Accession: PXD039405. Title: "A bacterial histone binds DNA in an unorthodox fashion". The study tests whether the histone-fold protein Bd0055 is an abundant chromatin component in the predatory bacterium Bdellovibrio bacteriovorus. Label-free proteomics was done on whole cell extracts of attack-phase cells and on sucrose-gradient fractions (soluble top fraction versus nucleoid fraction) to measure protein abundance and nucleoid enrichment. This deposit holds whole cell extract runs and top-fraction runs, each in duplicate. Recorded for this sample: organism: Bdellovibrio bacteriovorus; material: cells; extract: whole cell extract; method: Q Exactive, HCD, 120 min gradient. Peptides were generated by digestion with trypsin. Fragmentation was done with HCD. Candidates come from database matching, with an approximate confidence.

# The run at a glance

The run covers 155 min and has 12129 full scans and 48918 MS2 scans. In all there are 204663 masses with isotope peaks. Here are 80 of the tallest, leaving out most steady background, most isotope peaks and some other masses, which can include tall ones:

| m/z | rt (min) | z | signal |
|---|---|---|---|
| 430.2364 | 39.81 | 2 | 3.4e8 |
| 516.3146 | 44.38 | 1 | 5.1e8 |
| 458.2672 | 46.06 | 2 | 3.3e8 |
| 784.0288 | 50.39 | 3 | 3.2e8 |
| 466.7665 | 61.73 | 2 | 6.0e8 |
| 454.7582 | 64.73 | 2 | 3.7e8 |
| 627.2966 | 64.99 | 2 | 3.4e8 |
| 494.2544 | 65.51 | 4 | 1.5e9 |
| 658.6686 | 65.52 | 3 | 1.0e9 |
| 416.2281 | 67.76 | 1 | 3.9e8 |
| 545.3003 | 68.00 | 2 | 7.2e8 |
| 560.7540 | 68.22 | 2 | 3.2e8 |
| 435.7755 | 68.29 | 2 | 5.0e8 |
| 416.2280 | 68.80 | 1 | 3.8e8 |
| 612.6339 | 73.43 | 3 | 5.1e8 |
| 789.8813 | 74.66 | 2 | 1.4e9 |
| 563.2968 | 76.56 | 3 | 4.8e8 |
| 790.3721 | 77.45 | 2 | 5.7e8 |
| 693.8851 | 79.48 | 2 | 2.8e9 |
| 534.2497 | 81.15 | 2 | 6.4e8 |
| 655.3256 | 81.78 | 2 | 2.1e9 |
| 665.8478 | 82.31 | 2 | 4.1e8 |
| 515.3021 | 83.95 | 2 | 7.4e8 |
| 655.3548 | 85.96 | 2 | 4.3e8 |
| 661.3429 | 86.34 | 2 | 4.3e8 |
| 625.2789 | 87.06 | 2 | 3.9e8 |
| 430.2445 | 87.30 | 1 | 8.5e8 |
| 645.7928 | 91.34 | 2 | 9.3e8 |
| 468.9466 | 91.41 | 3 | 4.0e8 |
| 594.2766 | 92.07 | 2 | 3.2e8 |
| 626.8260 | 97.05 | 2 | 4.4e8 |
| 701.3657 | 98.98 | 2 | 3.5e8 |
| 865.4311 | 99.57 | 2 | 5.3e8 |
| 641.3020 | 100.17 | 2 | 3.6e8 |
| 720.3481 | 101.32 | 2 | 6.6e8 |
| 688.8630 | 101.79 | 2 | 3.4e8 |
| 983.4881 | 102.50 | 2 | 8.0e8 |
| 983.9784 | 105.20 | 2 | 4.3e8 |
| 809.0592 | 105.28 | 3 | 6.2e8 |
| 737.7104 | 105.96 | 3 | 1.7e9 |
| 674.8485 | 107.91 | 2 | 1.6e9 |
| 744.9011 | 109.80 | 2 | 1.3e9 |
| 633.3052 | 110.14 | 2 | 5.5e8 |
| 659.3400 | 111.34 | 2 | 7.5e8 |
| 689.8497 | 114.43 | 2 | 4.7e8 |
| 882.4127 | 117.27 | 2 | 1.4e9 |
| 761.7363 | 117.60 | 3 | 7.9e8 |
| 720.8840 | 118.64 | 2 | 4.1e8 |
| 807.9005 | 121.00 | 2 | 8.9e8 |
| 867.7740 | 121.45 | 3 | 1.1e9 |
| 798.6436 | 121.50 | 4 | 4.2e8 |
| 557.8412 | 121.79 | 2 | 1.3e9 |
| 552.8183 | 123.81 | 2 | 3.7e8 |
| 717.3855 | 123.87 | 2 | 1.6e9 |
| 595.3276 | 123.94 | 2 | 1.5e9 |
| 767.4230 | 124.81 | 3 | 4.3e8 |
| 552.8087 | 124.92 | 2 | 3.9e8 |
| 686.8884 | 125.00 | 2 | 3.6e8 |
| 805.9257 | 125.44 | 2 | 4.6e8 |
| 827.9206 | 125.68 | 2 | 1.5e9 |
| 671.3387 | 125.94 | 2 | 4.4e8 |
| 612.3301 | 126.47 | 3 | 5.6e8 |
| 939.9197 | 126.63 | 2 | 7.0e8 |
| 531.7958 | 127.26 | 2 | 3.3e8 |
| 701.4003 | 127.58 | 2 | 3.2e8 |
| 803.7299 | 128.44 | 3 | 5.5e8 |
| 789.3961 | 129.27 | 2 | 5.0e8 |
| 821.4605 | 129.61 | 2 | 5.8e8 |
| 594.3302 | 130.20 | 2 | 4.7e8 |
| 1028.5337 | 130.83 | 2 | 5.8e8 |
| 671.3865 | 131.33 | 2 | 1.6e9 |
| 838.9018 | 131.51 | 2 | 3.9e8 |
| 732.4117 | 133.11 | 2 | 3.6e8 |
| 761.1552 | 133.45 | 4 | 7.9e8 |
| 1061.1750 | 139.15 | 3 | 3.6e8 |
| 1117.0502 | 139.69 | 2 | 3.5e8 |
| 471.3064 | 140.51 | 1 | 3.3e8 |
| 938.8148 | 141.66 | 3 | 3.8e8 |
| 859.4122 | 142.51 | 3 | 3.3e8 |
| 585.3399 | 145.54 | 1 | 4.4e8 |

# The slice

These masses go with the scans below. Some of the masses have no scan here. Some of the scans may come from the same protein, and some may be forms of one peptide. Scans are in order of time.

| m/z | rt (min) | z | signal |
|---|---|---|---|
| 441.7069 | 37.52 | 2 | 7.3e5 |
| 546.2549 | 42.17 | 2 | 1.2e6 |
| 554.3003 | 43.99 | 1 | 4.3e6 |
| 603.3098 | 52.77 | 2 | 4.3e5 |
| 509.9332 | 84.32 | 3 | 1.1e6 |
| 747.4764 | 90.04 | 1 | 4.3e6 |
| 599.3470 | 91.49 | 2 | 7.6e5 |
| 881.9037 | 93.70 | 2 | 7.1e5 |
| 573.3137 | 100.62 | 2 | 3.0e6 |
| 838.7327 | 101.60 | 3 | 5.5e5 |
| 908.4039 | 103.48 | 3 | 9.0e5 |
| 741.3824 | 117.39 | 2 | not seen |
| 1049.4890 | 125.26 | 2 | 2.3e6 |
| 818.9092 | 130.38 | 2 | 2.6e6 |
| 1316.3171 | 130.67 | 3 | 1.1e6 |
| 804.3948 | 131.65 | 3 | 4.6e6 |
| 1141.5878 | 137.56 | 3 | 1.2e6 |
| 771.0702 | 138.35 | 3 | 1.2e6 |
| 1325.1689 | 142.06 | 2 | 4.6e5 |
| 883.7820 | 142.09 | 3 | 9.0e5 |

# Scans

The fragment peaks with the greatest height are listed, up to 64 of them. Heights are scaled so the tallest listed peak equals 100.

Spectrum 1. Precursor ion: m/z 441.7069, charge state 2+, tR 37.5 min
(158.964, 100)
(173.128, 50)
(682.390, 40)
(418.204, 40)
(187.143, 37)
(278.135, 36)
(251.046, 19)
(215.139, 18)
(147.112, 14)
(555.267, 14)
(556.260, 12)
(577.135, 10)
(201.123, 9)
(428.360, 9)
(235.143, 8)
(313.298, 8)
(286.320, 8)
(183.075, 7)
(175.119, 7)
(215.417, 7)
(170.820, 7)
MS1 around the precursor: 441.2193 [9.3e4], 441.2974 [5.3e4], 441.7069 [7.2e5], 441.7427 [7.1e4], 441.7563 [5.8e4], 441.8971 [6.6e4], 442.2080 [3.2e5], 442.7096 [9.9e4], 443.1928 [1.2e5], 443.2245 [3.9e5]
Likeliest peptide: no peptide assigned

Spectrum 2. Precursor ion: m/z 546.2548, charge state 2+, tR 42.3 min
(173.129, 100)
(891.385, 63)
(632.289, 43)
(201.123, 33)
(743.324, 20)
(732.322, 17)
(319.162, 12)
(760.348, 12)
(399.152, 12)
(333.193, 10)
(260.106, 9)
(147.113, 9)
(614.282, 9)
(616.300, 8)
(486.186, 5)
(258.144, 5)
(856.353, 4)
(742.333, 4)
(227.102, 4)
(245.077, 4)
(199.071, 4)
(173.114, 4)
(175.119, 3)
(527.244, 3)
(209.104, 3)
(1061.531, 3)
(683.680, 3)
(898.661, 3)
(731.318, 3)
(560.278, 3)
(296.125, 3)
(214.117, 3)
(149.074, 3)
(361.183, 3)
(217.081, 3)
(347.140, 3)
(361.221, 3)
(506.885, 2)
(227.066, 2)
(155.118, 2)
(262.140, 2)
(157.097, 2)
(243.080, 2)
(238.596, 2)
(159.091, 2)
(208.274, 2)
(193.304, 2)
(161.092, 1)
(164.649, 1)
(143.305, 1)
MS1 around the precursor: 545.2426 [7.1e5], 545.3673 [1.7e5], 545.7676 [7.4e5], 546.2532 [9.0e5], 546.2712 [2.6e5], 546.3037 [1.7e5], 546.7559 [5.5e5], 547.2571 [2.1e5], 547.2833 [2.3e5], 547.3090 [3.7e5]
Likeliest peptide: TVMQSPEGDK
P(correct): 0.99
Protein: Activator of Hsp90 ATPase homologue 1/2-like C-terminal domain-containing protein (Bd3671, Q6MH84)
Interpreted peaks:
147.113 y1
173.129 a2
201.123 b2
227.102 int(PE)
260.106 int(MQ)
262.140 y2
319.162 y3
347.140 int(MQS)
399.152 int(PEGD)
527.244 y5-H2O
614.282 y6-H2O
632.289 y6
742.333 y7-H2O
743.324 y7-NH3
760.348 y7
891.385 y8

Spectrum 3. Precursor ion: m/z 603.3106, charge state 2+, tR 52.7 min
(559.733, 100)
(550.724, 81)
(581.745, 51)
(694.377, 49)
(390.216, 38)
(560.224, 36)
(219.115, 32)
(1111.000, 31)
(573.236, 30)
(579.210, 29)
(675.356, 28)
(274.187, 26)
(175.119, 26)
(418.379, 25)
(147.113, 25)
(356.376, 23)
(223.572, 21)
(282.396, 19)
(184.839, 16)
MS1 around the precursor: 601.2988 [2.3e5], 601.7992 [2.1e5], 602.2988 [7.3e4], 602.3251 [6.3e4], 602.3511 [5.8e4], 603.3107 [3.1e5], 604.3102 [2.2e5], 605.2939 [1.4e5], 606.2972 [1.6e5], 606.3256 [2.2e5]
Likeliest peptide: no peptide assigned

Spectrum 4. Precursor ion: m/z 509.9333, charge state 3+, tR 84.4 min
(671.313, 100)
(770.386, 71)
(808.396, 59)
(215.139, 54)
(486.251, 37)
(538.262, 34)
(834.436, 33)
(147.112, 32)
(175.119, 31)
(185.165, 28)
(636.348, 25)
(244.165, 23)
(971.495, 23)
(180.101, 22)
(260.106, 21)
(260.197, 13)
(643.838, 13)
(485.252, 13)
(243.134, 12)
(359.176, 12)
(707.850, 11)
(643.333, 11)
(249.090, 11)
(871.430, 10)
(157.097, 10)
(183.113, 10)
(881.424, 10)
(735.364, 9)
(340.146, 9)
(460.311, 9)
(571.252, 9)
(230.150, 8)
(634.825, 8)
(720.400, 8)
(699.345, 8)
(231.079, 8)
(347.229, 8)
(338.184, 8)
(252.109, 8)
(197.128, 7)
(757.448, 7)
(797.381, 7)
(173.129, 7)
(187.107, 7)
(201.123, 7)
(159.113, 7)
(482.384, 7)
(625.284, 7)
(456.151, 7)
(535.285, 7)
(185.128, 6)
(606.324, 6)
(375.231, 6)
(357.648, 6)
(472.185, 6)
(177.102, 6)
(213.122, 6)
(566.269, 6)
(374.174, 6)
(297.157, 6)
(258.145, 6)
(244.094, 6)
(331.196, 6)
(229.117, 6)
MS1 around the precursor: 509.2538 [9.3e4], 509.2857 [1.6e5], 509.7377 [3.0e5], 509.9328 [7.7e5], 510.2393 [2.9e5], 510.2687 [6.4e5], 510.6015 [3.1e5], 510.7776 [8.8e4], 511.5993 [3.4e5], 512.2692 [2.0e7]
Likeliest peptide: LENSLHNMELSLK
P(correct): 0.99
Protein: Aerobactin siderophore biosynthesis protein iucA (iucA, Q6MMQ0)
Interpreted peaks:
147.112 y1
215.139 a2
243.134 b2
260.197 y2
338.184 int(SLH)
340.146 b3-NH3
347.229 y3
374.174 int(MEL)
460.311 y4
486.251 y8++
634.825 y11-NH3++
643.333 y11++
643.838 y11++ 13C
699.345 y12-NH3++
707.850 y12++
720.400 y6
808.396 b7
834.436 y7
971.495 y8

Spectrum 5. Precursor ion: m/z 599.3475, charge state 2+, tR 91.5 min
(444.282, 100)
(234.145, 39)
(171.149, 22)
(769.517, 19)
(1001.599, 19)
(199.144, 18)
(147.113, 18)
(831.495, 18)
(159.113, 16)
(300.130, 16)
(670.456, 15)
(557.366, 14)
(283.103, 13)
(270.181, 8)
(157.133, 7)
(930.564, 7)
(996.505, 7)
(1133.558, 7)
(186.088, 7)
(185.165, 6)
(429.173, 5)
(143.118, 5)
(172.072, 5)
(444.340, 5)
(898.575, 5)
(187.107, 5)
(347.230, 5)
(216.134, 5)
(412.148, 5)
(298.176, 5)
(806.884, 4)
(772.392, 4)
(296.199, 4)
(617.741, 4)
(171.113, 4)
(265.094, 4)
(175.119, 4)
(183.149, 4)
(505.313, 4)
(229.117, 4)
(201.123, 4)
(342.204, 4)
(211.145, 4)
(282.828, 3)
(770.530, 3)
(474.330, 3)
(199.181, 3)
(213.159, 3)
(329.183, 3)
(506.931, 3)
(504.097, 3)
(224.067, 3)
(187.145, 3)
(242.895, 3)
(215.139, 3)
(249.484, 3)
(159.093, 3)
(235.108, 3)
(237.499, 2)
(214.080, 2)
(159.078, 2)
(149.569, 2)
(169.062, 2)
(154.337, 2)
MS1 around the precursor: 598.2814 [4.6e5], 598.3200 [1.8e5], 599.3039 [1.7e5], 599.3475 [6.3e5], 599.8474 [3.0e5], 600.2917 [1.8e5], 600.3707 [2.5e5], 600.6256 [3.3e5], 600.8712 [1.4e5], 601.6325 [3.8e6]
Likeliest peptide: NGQEVLIPLSK
P(correct): 0.99
Protein: Aerobactin siderophore biosynthesis protein iucA (iucA, Q6MMQ0)
Interpreted peaks:
147.113 y1
172.072 b2
183.149 int(IP-CO)
185.165 int(VL-CO)
186.088 int(GQ)
201.123 int(LS)
211.145 int(IP)
213.159 int(VL)
216.134 y2-H2O
229.117 int(EV)
234.145 y2
270.181 y5-H2O++
283.103 b3-NH3
298.176 int(PLS)
300.130 b3
342.204 int(EVL)
347.230 y3
412.148 b4-NH3
429.173 b4
444.282 y4
557.366 y5
670.456 y6
769.517 y7
898.575 y8

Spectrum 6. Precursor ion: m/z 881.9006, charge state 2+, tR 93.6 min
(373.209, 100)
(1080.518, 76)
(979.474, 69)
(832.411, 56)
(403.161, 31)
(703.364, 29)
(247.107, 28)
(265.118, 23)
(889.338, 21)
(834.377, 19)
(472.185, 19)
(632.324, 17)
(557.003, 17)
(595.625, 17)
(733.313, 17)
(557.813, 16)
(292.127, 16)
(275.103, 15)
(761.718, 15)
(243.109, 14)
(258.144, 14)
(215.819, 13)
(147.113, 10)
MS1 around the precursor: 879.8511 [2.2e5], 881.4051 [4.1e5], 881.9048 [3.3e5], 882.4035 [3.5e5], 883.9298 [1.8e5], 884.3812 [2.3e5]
Likeliest peptide: EYQNFTFEAGTTPEK isolated at M+1
P(correct): 0.95
Protein: Aerobactin siderophore biosynthesis protein iucA (iucA, Q6MMQ0)
Interpreted peaks:
147.113 y1
243.109 int(QN)
258.144 y2-H2O
265.118 a2
275.103 b2-H2O
292.127 int(YQ)
373.209 y3
403.161 b3-H2O
632.324 y6
703.364 y7
832.411 y8
979.474 y9
1080.518 y10

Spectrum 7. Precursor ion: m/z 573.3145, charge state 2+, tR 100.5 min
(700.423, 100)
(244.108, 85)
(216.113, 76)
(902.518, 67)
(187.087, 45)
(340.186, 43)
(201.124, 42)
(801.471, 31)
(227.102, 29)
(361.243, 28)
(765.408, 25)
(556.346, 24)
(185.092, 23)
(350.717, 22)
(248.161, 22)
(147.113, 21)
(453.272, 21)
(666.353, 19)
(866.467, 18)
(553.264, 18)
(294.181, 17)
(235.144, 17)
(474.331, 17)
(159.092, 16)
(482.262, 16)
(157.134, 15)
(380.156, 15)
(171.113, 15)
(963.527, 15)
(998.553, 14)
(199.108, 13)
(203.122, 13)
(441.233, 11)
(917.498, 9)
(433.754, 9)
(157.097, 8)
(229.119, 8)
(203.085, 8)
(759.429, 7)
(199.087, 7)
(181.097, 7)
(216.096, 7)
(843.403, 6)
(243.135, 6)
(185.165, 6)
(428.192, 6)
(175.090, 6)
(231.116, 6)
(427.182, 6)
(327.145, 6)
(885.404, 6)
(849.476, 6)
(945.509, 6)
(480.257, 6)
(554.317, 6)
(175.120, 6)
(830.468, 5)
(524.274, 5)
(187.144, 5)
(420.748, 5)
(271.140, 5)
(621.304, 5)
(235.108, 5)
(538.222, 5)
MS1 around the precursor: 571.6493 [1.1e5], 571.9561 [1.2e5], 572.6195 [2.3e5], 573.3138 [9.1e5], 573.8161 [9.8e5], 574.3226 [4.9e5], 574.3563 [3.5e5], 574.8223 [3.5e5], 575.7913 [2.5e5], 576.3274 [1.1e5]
Likeliest peptide: GWTTPEILTK
P(correct): 0.99
Protein: Activator of Hsp90 ATPase homologue 1/2-like C-terminal domain-containing protein (Bd3671, Q6MH84)
Interpreted peaks:
147.113 y1
159.092 W immonium
171.113 int(TP-CO)
181.097 int(TP-H2O)
199.108 int(TP)
216.113 a2
227.102 int(PE)
243.135 int(EI)
244.108 b2
248.161 y2
327.145 b3-H2O
340.186 int(PEI)
350.717 y6++
361.243 y3
428.192 b4-H2O
441.233 int(TPEI)
453.272 int(PEIL)
474.331 y4
554.317 int(PEILT)
700.423 y6
801.471 y7
902.518 y8

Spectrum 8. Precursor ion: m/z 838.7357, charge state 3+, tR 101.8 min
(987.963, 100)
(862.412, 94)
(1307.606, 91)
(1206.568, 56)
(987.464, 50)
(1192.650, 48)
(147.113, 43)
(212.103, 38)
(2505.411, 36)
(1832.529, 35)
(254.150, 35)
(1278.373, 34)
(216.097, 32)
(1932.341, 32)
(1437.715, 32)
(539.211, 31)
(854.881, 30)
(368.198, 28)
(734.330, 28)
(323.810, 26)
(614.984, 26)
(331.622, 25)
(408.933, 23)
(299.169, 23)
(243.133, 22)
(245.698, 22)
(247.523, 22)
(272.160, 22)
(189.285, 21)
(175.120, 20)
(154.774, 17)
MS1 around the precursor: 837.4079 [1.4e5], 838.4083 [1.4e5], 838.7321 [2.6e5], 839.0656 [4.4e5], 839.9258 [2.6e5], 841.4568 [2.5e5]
Likeliest peptide: no reliable match

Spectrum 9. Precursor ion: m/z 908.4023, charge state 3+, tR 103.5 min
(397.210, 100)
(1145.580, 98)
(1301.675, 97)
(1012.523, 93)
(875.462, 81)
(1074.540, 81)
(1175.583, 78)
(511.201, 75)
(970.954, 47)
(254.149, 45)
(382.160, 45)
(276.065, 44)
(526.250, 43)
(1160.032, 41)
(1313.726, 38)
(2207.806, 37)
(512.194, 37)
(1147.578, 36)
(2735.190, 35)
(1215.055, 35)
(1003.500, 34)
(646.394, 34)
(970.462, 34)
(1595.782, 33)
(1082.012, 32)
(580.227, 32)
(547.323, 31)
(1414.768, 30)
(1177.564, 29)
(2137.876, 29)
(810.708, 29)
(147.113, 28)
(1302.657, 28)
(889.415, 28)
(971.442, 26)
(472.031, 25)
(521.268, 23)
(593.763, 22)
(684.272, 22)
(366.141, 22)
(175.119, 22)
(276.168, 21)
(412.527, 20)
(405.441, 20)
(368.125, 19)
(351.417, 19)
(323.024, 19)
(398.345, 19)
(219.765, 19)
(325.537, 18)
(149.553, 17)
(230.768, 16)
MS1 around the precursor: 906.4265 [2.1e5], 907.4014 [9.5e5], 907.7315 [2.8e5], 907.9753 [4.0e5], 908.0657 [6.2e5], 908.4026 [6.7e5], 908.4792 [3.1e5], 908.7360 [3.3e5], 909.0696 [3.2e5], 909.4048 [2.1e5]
Likeliest peptide: DC(+57.02)QGTGYSEQGYSLYHNDVASLTR isolated at M+2
P(correct): 0.85
Other candidates: anything else - 0.15
Protein: Aerobactin siderophore biosynthesis protein iucA (iucA, Q6MMQ0)
Interpreted peaks:
175.119 y1
276.065 b2
276.168 y2
547.323 y5
646.394 y6
875.462 y8
970.462 y17++
1012.523 y9
1175.583 y10
1215.055 y22-NH3++
1595.782 y14

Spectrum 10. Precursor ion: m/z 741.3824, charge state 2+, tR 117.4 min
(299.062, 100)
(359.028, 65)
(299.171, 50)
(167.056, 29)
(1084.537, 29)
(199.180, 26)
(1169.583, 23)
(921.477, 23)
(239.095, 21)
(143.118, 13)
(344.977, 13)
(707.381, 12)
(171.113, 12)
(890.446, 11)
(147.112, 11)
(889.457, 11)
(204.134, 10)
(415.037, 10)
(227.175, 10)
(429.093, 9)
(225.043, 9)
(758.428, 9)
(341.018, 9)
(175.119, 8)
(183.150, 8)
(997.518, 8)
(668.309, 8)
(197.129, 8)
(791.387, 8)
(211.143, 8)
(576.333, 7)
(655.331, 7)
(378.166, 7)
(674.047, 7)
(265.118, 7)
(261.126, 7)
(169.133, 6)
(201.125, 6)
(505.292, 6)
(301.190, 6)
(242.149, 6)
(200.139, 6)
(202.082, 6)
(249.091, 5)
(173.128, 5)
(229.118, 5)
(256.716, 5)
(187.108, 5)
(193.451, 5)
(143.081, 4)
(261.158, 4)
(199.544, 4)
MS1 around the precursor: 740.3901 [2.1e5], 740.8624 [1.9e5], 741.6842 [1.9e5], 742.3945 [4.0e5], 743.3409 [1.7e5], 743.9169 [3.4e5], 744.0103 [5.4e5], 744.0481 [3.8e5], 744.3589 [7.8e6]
Likeliest peptide: GLQVYDVMATTVGK
P(correct): 0.90
Protein: Aerobactin siderophore biosynthesis protein iucA (iucA, Q6MMQ0)
Interpreted peaks:
143.118 a2
147.112 y1
171.113 b2
187.108 y2-NH3
204.134 y2
299.171 b3
378.166 int(VYD)
505.292 y5
576.333 y6
707.381 y7
921.477 y9
1084.537 y10

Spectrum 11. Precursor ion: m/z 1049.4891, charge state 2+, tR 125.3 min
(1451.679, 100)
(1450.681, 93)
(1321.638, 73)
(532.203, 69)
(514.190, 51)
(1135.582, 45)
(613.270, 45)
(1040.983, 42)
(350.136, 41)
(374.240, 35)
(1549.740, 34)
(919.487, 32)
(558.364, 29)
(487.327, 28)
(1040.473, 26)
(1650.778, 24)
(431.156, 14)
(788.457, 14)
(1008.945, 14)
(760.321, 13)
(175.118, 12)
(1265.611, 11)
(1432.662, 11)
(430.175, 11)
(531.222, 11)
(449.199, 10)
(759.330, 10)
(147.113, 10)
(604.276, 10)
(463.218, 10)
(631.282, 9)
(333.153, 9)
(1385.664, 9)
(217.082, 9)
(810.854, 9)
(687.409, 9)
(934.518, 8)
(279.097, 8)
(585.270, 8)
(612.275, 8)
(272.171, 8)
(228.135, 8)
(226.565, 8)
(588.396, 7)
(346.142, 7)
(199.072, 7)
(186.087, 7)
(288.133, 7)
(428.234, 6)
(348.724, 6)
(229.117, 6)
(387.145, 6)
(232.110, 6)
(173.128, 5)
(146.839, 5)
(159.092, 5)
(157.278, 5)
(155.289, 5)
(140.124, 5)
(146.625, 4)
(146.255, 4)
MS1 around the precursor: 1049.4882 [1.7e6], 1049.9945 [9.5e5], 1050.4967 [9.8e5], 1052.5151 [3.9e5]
Likeliest peptide: QGFDTVEGESEMTEALGGLK
P(correct): 0.99
Protein: Phosphoglycerol transferase (Bd2574, Q6MK39)
Interpreted peaks:
147.113 y1
186.087 b2
199.072 int(DT-H2O)
217.082 int(DT)
228.135 int(LGG)
229.117 int(VE)
333.153 b3
374.240 y4
430.175 b4-H2O
431.156 b4-NH3
463.218 int(FDTV)
487.327 y5
531.222 b5-H2O
532.203 b5-NH3
558.364 y6
631.282 b6-NH3
687.409 y7
759.330 b7-H2O
760.321 b7-NH3
788.457 y8
919.487 y9
1040.473 parent-H2O++
1040.983 parent-NH3++
1135.582 y11
1321.638 y13
1432.662 y14-H2O
1450.681 y14
1451.679 y14 13C
1549.740 y15
1650.778 y16

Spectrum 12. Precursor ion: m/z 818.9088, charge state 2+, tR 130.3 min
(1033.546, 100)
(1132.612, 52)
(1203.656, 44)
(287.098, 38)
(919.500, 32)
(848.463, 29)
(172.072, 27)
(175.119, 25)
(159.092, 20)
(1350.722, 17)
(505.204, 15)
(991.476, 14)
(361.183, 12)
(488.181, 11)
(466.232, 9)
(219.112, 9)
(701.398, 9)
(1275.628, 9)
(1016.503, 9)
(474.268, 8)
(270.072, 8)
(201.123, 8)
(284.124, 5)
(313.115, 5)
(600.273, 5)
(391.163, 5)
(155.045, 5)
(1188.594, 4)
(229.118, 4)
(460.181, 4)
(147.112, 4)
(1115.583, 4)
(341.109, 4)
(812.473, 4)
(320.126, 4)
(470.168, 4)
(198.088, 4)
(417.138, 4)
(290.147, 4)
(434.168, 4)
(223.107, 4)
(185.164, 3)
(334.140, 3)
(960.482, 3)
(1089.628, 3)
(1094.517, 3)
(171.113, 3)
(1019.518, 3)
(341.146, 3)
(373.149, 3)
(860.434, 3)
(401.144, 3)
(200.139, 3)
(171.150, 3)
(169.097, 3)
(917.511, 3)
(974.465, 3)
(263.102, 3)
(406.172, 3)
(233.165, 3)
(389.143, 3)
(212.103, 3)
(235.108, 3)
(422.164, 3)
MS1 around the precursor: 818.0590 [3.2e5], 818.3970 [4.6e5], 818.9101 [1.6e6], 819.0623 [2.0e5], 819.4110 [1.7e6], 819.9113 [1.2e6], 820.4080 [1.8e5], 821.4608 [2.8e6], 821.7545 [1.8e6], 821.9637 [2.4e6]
Likeliest peptide: NGDFAVNAFNLIADR
P(correct): 0.99
Protein: Phosphoglycerol transferase (Bd2574, Q6MK39)
Interpreted peaks:
155.045 b2-NH3
171.113 int(AV)
172.072 b2
175.119 y1
219.112 int(FA)
235.108 int(DF-CO)
263.102 int(DF)
270.072 b3-NH3
287.098 b3
290.147 y2
320.126 int(GDF)
334.140 int(DFA)
361.183 y3
391.163 int(GDFA)
406.172 a4
417.138 b4-NH3
434.168 b4
474.268 y4
488.181 b5-NH3
505.204 b5
701.398 y6
848.463 y7
919.500 y8
1033.546 y9
1115.583 y10-NH3
1132.612 y10
1203.656 y11
1350.722 y12

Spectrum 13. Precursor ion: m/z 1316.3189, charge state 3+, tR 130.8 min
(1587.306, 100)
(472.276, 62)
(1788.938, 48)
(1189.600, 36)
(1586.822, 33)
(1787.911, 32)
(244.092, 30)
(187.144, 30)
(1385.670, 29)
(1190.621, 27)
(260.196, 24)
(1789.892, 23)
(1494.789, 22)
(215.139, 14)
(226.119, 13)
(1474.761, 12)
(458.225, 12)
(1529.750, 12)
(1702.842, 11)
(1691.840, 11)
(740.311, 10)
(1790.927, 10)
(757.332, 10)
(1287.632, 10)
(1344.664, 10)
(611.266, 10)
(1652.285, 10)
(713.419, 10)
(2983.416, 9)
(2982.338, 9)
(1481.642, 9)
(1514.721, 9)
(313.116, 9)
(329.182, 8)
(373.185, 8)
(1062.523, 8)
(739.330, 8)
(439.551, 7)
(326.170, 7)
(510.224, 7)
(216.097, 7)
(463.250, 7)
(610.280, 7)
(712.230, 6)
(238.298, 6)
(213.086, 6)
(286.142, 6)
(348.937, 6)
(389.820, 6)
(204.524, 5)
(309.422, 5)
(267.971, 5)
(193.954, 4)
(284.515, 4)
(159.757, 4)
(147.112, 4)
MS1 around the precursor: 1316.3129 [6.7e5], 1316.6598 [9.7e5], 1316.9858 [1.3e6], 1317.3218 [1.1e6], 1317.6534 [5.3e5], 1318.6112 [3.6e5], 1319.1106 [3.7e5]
Likeliest peptide: TLNESTEPQFLLTMTTTNHPPYQLPESYQLPDLK
P(correct): 0.90
Protein: Phosphoglycerol transferase (Bd2574, Q6MK39)
Interpreted peaks:
147.112 y1
187.144 a2
215.139 b2
260.196 y2
326.170 int(LPD)
329.182 b3
373.185 int(PQF)
458.225 b4
472.276 y4
713.419 y6
757.332 b7-H2O
1189.600 y10
1287.632 y22++
1474.761 b13
1529.750 y26-NH3++
1586.822 y27++
1787.911 y15
1789.892 b16-H2O

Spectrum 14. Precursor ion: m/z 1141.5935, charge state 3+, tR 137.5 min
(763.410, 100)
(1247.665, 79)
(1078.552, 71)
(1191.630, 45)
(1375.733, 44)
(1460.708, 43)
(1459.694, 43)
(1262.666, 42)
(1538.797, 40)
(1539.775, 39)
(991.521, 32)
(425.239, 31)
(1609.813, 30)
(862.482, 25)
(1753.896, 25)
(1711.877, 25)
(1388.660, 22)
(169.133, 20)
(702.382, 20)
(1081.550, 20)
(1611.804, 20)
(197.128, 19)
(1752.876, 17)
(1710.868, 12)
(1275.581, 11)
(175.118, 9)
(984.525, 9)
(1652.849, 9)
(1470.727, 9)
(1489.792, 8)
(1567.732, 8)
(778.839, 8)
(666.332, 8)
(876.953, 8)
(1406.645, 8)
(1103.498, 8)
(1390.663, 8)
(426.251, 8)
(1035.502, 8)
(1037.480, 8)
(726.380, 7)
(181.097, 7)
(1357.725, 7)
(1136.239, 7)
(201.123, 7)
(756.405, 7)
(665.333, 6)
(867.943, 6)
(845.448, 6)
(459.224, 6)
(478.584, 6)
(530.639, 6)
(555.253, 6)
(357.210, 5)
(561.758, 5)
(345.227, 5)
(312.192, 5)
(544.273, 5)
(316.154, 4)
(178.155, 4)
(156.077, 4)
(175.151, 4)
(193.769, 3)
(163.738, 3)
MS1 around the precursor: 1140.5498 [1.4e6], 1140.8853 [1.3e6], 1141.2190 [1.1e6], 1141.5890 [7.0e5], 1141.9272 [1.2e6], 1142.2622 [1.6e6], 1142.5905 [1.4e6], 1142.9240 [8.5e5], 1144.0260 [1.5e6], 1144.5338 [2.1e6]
Likeliest peptide: KLDPESFGSQADIAPTLYNLALSEVPYSALGR
P(correct): 0.98
Protein: Phosphoglycerol transferase (Bd2574, Q6MK39)
Interpreted peaks:
169.133 int(VP-CO)
175.118 y1
197.128 int(VP)
201.123 int(LS)
312.192 int(PTL)
345.227 y3
357.210 b3
702.382 int(PTLYNL)
763.410 y7
845.448 y8-NH3
862.482 y8
876.953 b17-H2O++
991.521 y9
1078.552 y10
1191.630 y11
1262.666 y12
1275.581 b12
1357.725 y13-H2O
1375.733 y13
1388.660 b13
1459.694 b14
1460.708 b27++
1489.792 y14
1539.775 b29++
1652.849 y15
1711.877 parent++
1752.876 b17-H2O

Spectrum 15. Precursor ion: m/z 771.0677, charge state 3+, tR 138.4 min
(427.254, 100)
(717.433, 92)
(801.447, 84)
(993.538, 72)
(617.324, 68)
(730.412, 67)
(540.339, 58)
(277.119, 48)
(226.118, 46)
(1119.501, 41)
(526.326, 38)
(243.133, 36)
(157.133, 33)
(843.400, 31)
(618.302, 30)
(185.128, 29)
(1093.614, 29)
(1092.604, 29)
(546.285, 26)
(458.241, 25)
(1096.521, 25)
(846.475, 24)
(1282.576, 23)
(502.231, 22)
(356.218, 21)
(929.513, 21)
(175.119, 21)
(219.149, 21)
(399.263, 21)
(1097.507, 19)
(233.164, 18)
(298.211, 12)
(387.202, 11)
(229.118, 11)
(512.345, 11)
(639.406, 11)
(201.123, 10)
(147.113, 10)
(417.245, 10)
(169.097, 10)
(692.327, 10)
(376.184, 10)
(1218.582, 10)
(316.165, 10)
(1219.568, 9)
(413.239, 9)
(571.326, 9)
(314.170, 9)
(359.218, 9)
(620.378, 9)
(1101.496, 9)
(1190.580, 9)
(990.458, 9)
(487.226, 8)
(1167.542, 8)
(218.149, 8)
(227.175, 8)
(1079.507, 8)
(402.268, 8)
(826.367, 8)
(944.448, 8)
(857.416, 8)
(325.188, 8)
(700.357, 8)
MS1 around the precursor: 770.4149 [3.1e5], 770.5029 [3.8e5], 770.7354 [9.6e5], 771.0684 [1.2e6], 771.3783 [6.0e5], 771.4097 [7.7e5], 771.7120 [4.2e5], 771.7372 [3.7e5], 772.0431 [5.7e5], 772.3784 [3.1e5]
Likeliest peptide: FLQDNPQFEVVFEPAFAALK isolated at M+1
P(correct): 0.98
Protein: Aerobactin siderophore biosynthesis protein iucA (iucA, Q6MMQ0)
Interpreted peaks:
147.113 y1
233.164 a2
316.165 int(PAF)
359.218 y7++
376.184 int(FEV)
387.202 int(PAFA)
402.268 y4
458.241 int(PAFAA)
487.226 b4-NH3
502.231 int(PQFE)
571.326 int(PAFAAL)
620.378 y6
717.433 y7
826.367 b7-NH3
843.400 b7
846.475 y8
990.458 b8
993.538 y9
1092.604 y10
1093.614 y10 13C
1101.496 b9-H2O
1119.501 b9
1190.580 a10
1218.582 b10

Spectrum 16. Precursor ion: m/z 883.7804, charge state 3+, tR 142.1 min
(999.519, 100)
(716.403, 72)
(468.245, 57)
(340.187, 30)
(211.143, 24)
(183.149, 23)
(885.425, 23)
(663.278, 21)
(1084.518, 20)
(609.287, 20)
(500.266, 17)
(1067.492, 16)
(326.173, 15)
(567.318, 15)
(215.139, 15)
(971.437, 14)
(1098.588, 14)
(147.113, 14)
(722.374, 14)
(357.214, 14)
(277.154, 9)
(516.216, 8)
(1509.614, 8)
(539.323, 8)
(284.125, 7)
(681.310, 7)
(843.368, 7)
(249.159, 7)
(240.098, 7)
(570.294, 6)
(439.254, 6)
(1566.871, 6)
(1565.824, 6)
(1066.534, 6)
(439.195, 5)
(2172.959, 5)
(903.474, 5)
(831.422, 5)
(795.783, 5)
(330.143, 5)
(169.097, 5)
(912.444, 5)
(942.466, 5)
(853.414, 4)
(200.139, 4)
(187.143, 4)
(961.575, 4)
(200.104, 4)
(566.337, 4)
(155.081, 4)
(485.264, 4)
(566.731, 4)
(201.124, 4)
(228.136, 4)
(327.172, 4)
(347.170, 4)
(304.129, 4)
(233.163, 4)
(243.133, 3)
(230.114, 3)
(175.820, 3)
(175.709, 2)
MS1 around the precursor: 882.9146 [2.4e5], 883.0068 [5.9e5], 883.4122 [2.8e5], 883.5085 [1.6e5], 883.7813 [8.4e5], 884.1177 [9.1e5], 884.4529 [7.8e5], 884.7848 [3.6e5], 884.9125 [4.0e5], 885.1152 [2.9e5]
Likeliest peptide: QAFADFYQIPLEQVPADPLDLMK
P(correct): 0.90
Protein: Phosphoglycerol transferase (Bd2574, Q6MK39)
Interpreted peaks:
147.113 y1
169.097 int(PA)
183.149 int(IP-CO)
200.104 b2
200.139 int(QV-CO)
211.143 int(IP)
215.139 int(LE-CO)
228.136 int(QV)
243.133 int(LE)
284.125 int(PAD)
326.173 int(DPL)
330.143 b3-NH3
340.187 int(PLE)
347.170 b3
439.195 int(FYQ)
439.254 int(PLDL)
468.245 int(PLEQ)
500.266 y9++
516.216 b5-NH3
567.318 int(PLEQV)
570.294 int(PLDLM)
609.287 int(PADPLD)
663.278 b6-NH3
716.403 y6
831.422 y7
843.368 b7
885.425 y8-NH3
971.437 b8
999.519 y9
1067.492 b9-NH3
1084.518 b9
1098.588 y10
1565.824 y14

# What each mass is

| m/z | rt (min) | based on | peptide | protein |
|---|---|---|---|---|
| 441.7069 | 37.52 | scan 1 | unlabelled | - |
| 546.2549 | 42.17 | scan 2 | TVMQSPEGDK | Activator of Hsp90 ATPase homologue 1/2-like C-terminal domain-containing protein (Q6MH84) |
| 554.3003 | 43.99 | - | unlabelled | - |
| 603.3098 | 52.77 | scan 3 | unlabelled | - |
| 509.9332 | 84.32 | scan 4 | LENSLHNMELSLK | iucA |
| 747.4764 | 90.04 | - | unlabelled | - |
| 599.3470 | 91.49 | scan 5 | NGQEVLIPLSK | iucA |
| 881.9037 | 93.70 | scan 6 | EYQNFTFEAGTTPEK isolated at M+1 | iucA |
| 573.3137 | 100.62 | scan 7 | GWTTPEILTK | Activator of Hsp90 ATPase homologue 1/2-like C-terminal domain-containing protein (Q6MH84) |
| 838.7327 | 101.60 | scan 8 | unlabelled | - |
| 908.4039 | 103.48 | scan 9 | DC(+57.02)QGTGYSEQGYSLYHNDVASLTR isolated at M+2 | iucA |
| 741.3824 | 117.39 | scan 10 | GLQVYDVMATTVGK | iucA |
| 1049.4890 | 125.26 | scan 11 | QGFDTVEGESEMTEALGGLK | Phosphoglycerol transferase (Q6MK39) |
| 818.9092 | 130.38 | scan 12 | NGDFAVNAFNLIADR | Phosphoglycerol transferase (Q6MK39) |
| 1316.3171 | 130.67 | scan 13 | TLNESTEPQFLLTMTTTNHPPYQLPESYQLPDLK | Phosphoglycerol transferase (Q6MK39) |
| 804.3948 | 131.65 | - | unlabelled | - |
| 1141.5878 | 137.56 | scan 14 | KLDPESFGSQADIAPTLYNLALSEVPYSALGR | Phosphoglycerol transferase (Q6MK39) |
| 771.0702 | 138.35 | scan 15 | FLQDNPQFEVVFEPAFAALK isolated at M+1 | iucA |
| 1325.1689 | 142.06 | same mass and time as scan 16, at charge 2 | QAFADFYQIPLEQVPADPLDLMK | Phosphoglycerol transferase (Q6MK39) |
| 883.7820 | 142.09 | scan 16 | QAFADFYQIPLEQVPADPLDLMK | Phosphoglycerol transferase (Q6MK39) |

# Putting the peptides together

- Scans 2 and 7: 2 peptides of Activator of Hsp90 ATPase homologue 1/2-like C-terminal domain-containing protein (Bd3671, Q6MH84). These scans cover residues 25-34 and 58-67 of its 160 residues.
- Scans 4, 5, 6, 9, 10 and 15: 6 peptides of Aerobactin siderophore biosynthesis protein iucA (iucA, Q6MMQ0). These scans cover residues 23-37, 47-57, 112-124, 301-314, 316-335 and 449-472 of its 583 residues.
- Scans 11, 12, 13, 14 and 16: 5 peptides of Phosphoglycerol transferase (Bd2574, Q6MK39). These scans cover residues 292-314, 441-460, 479-512, 597-628 and 634-648 of its 718 residues.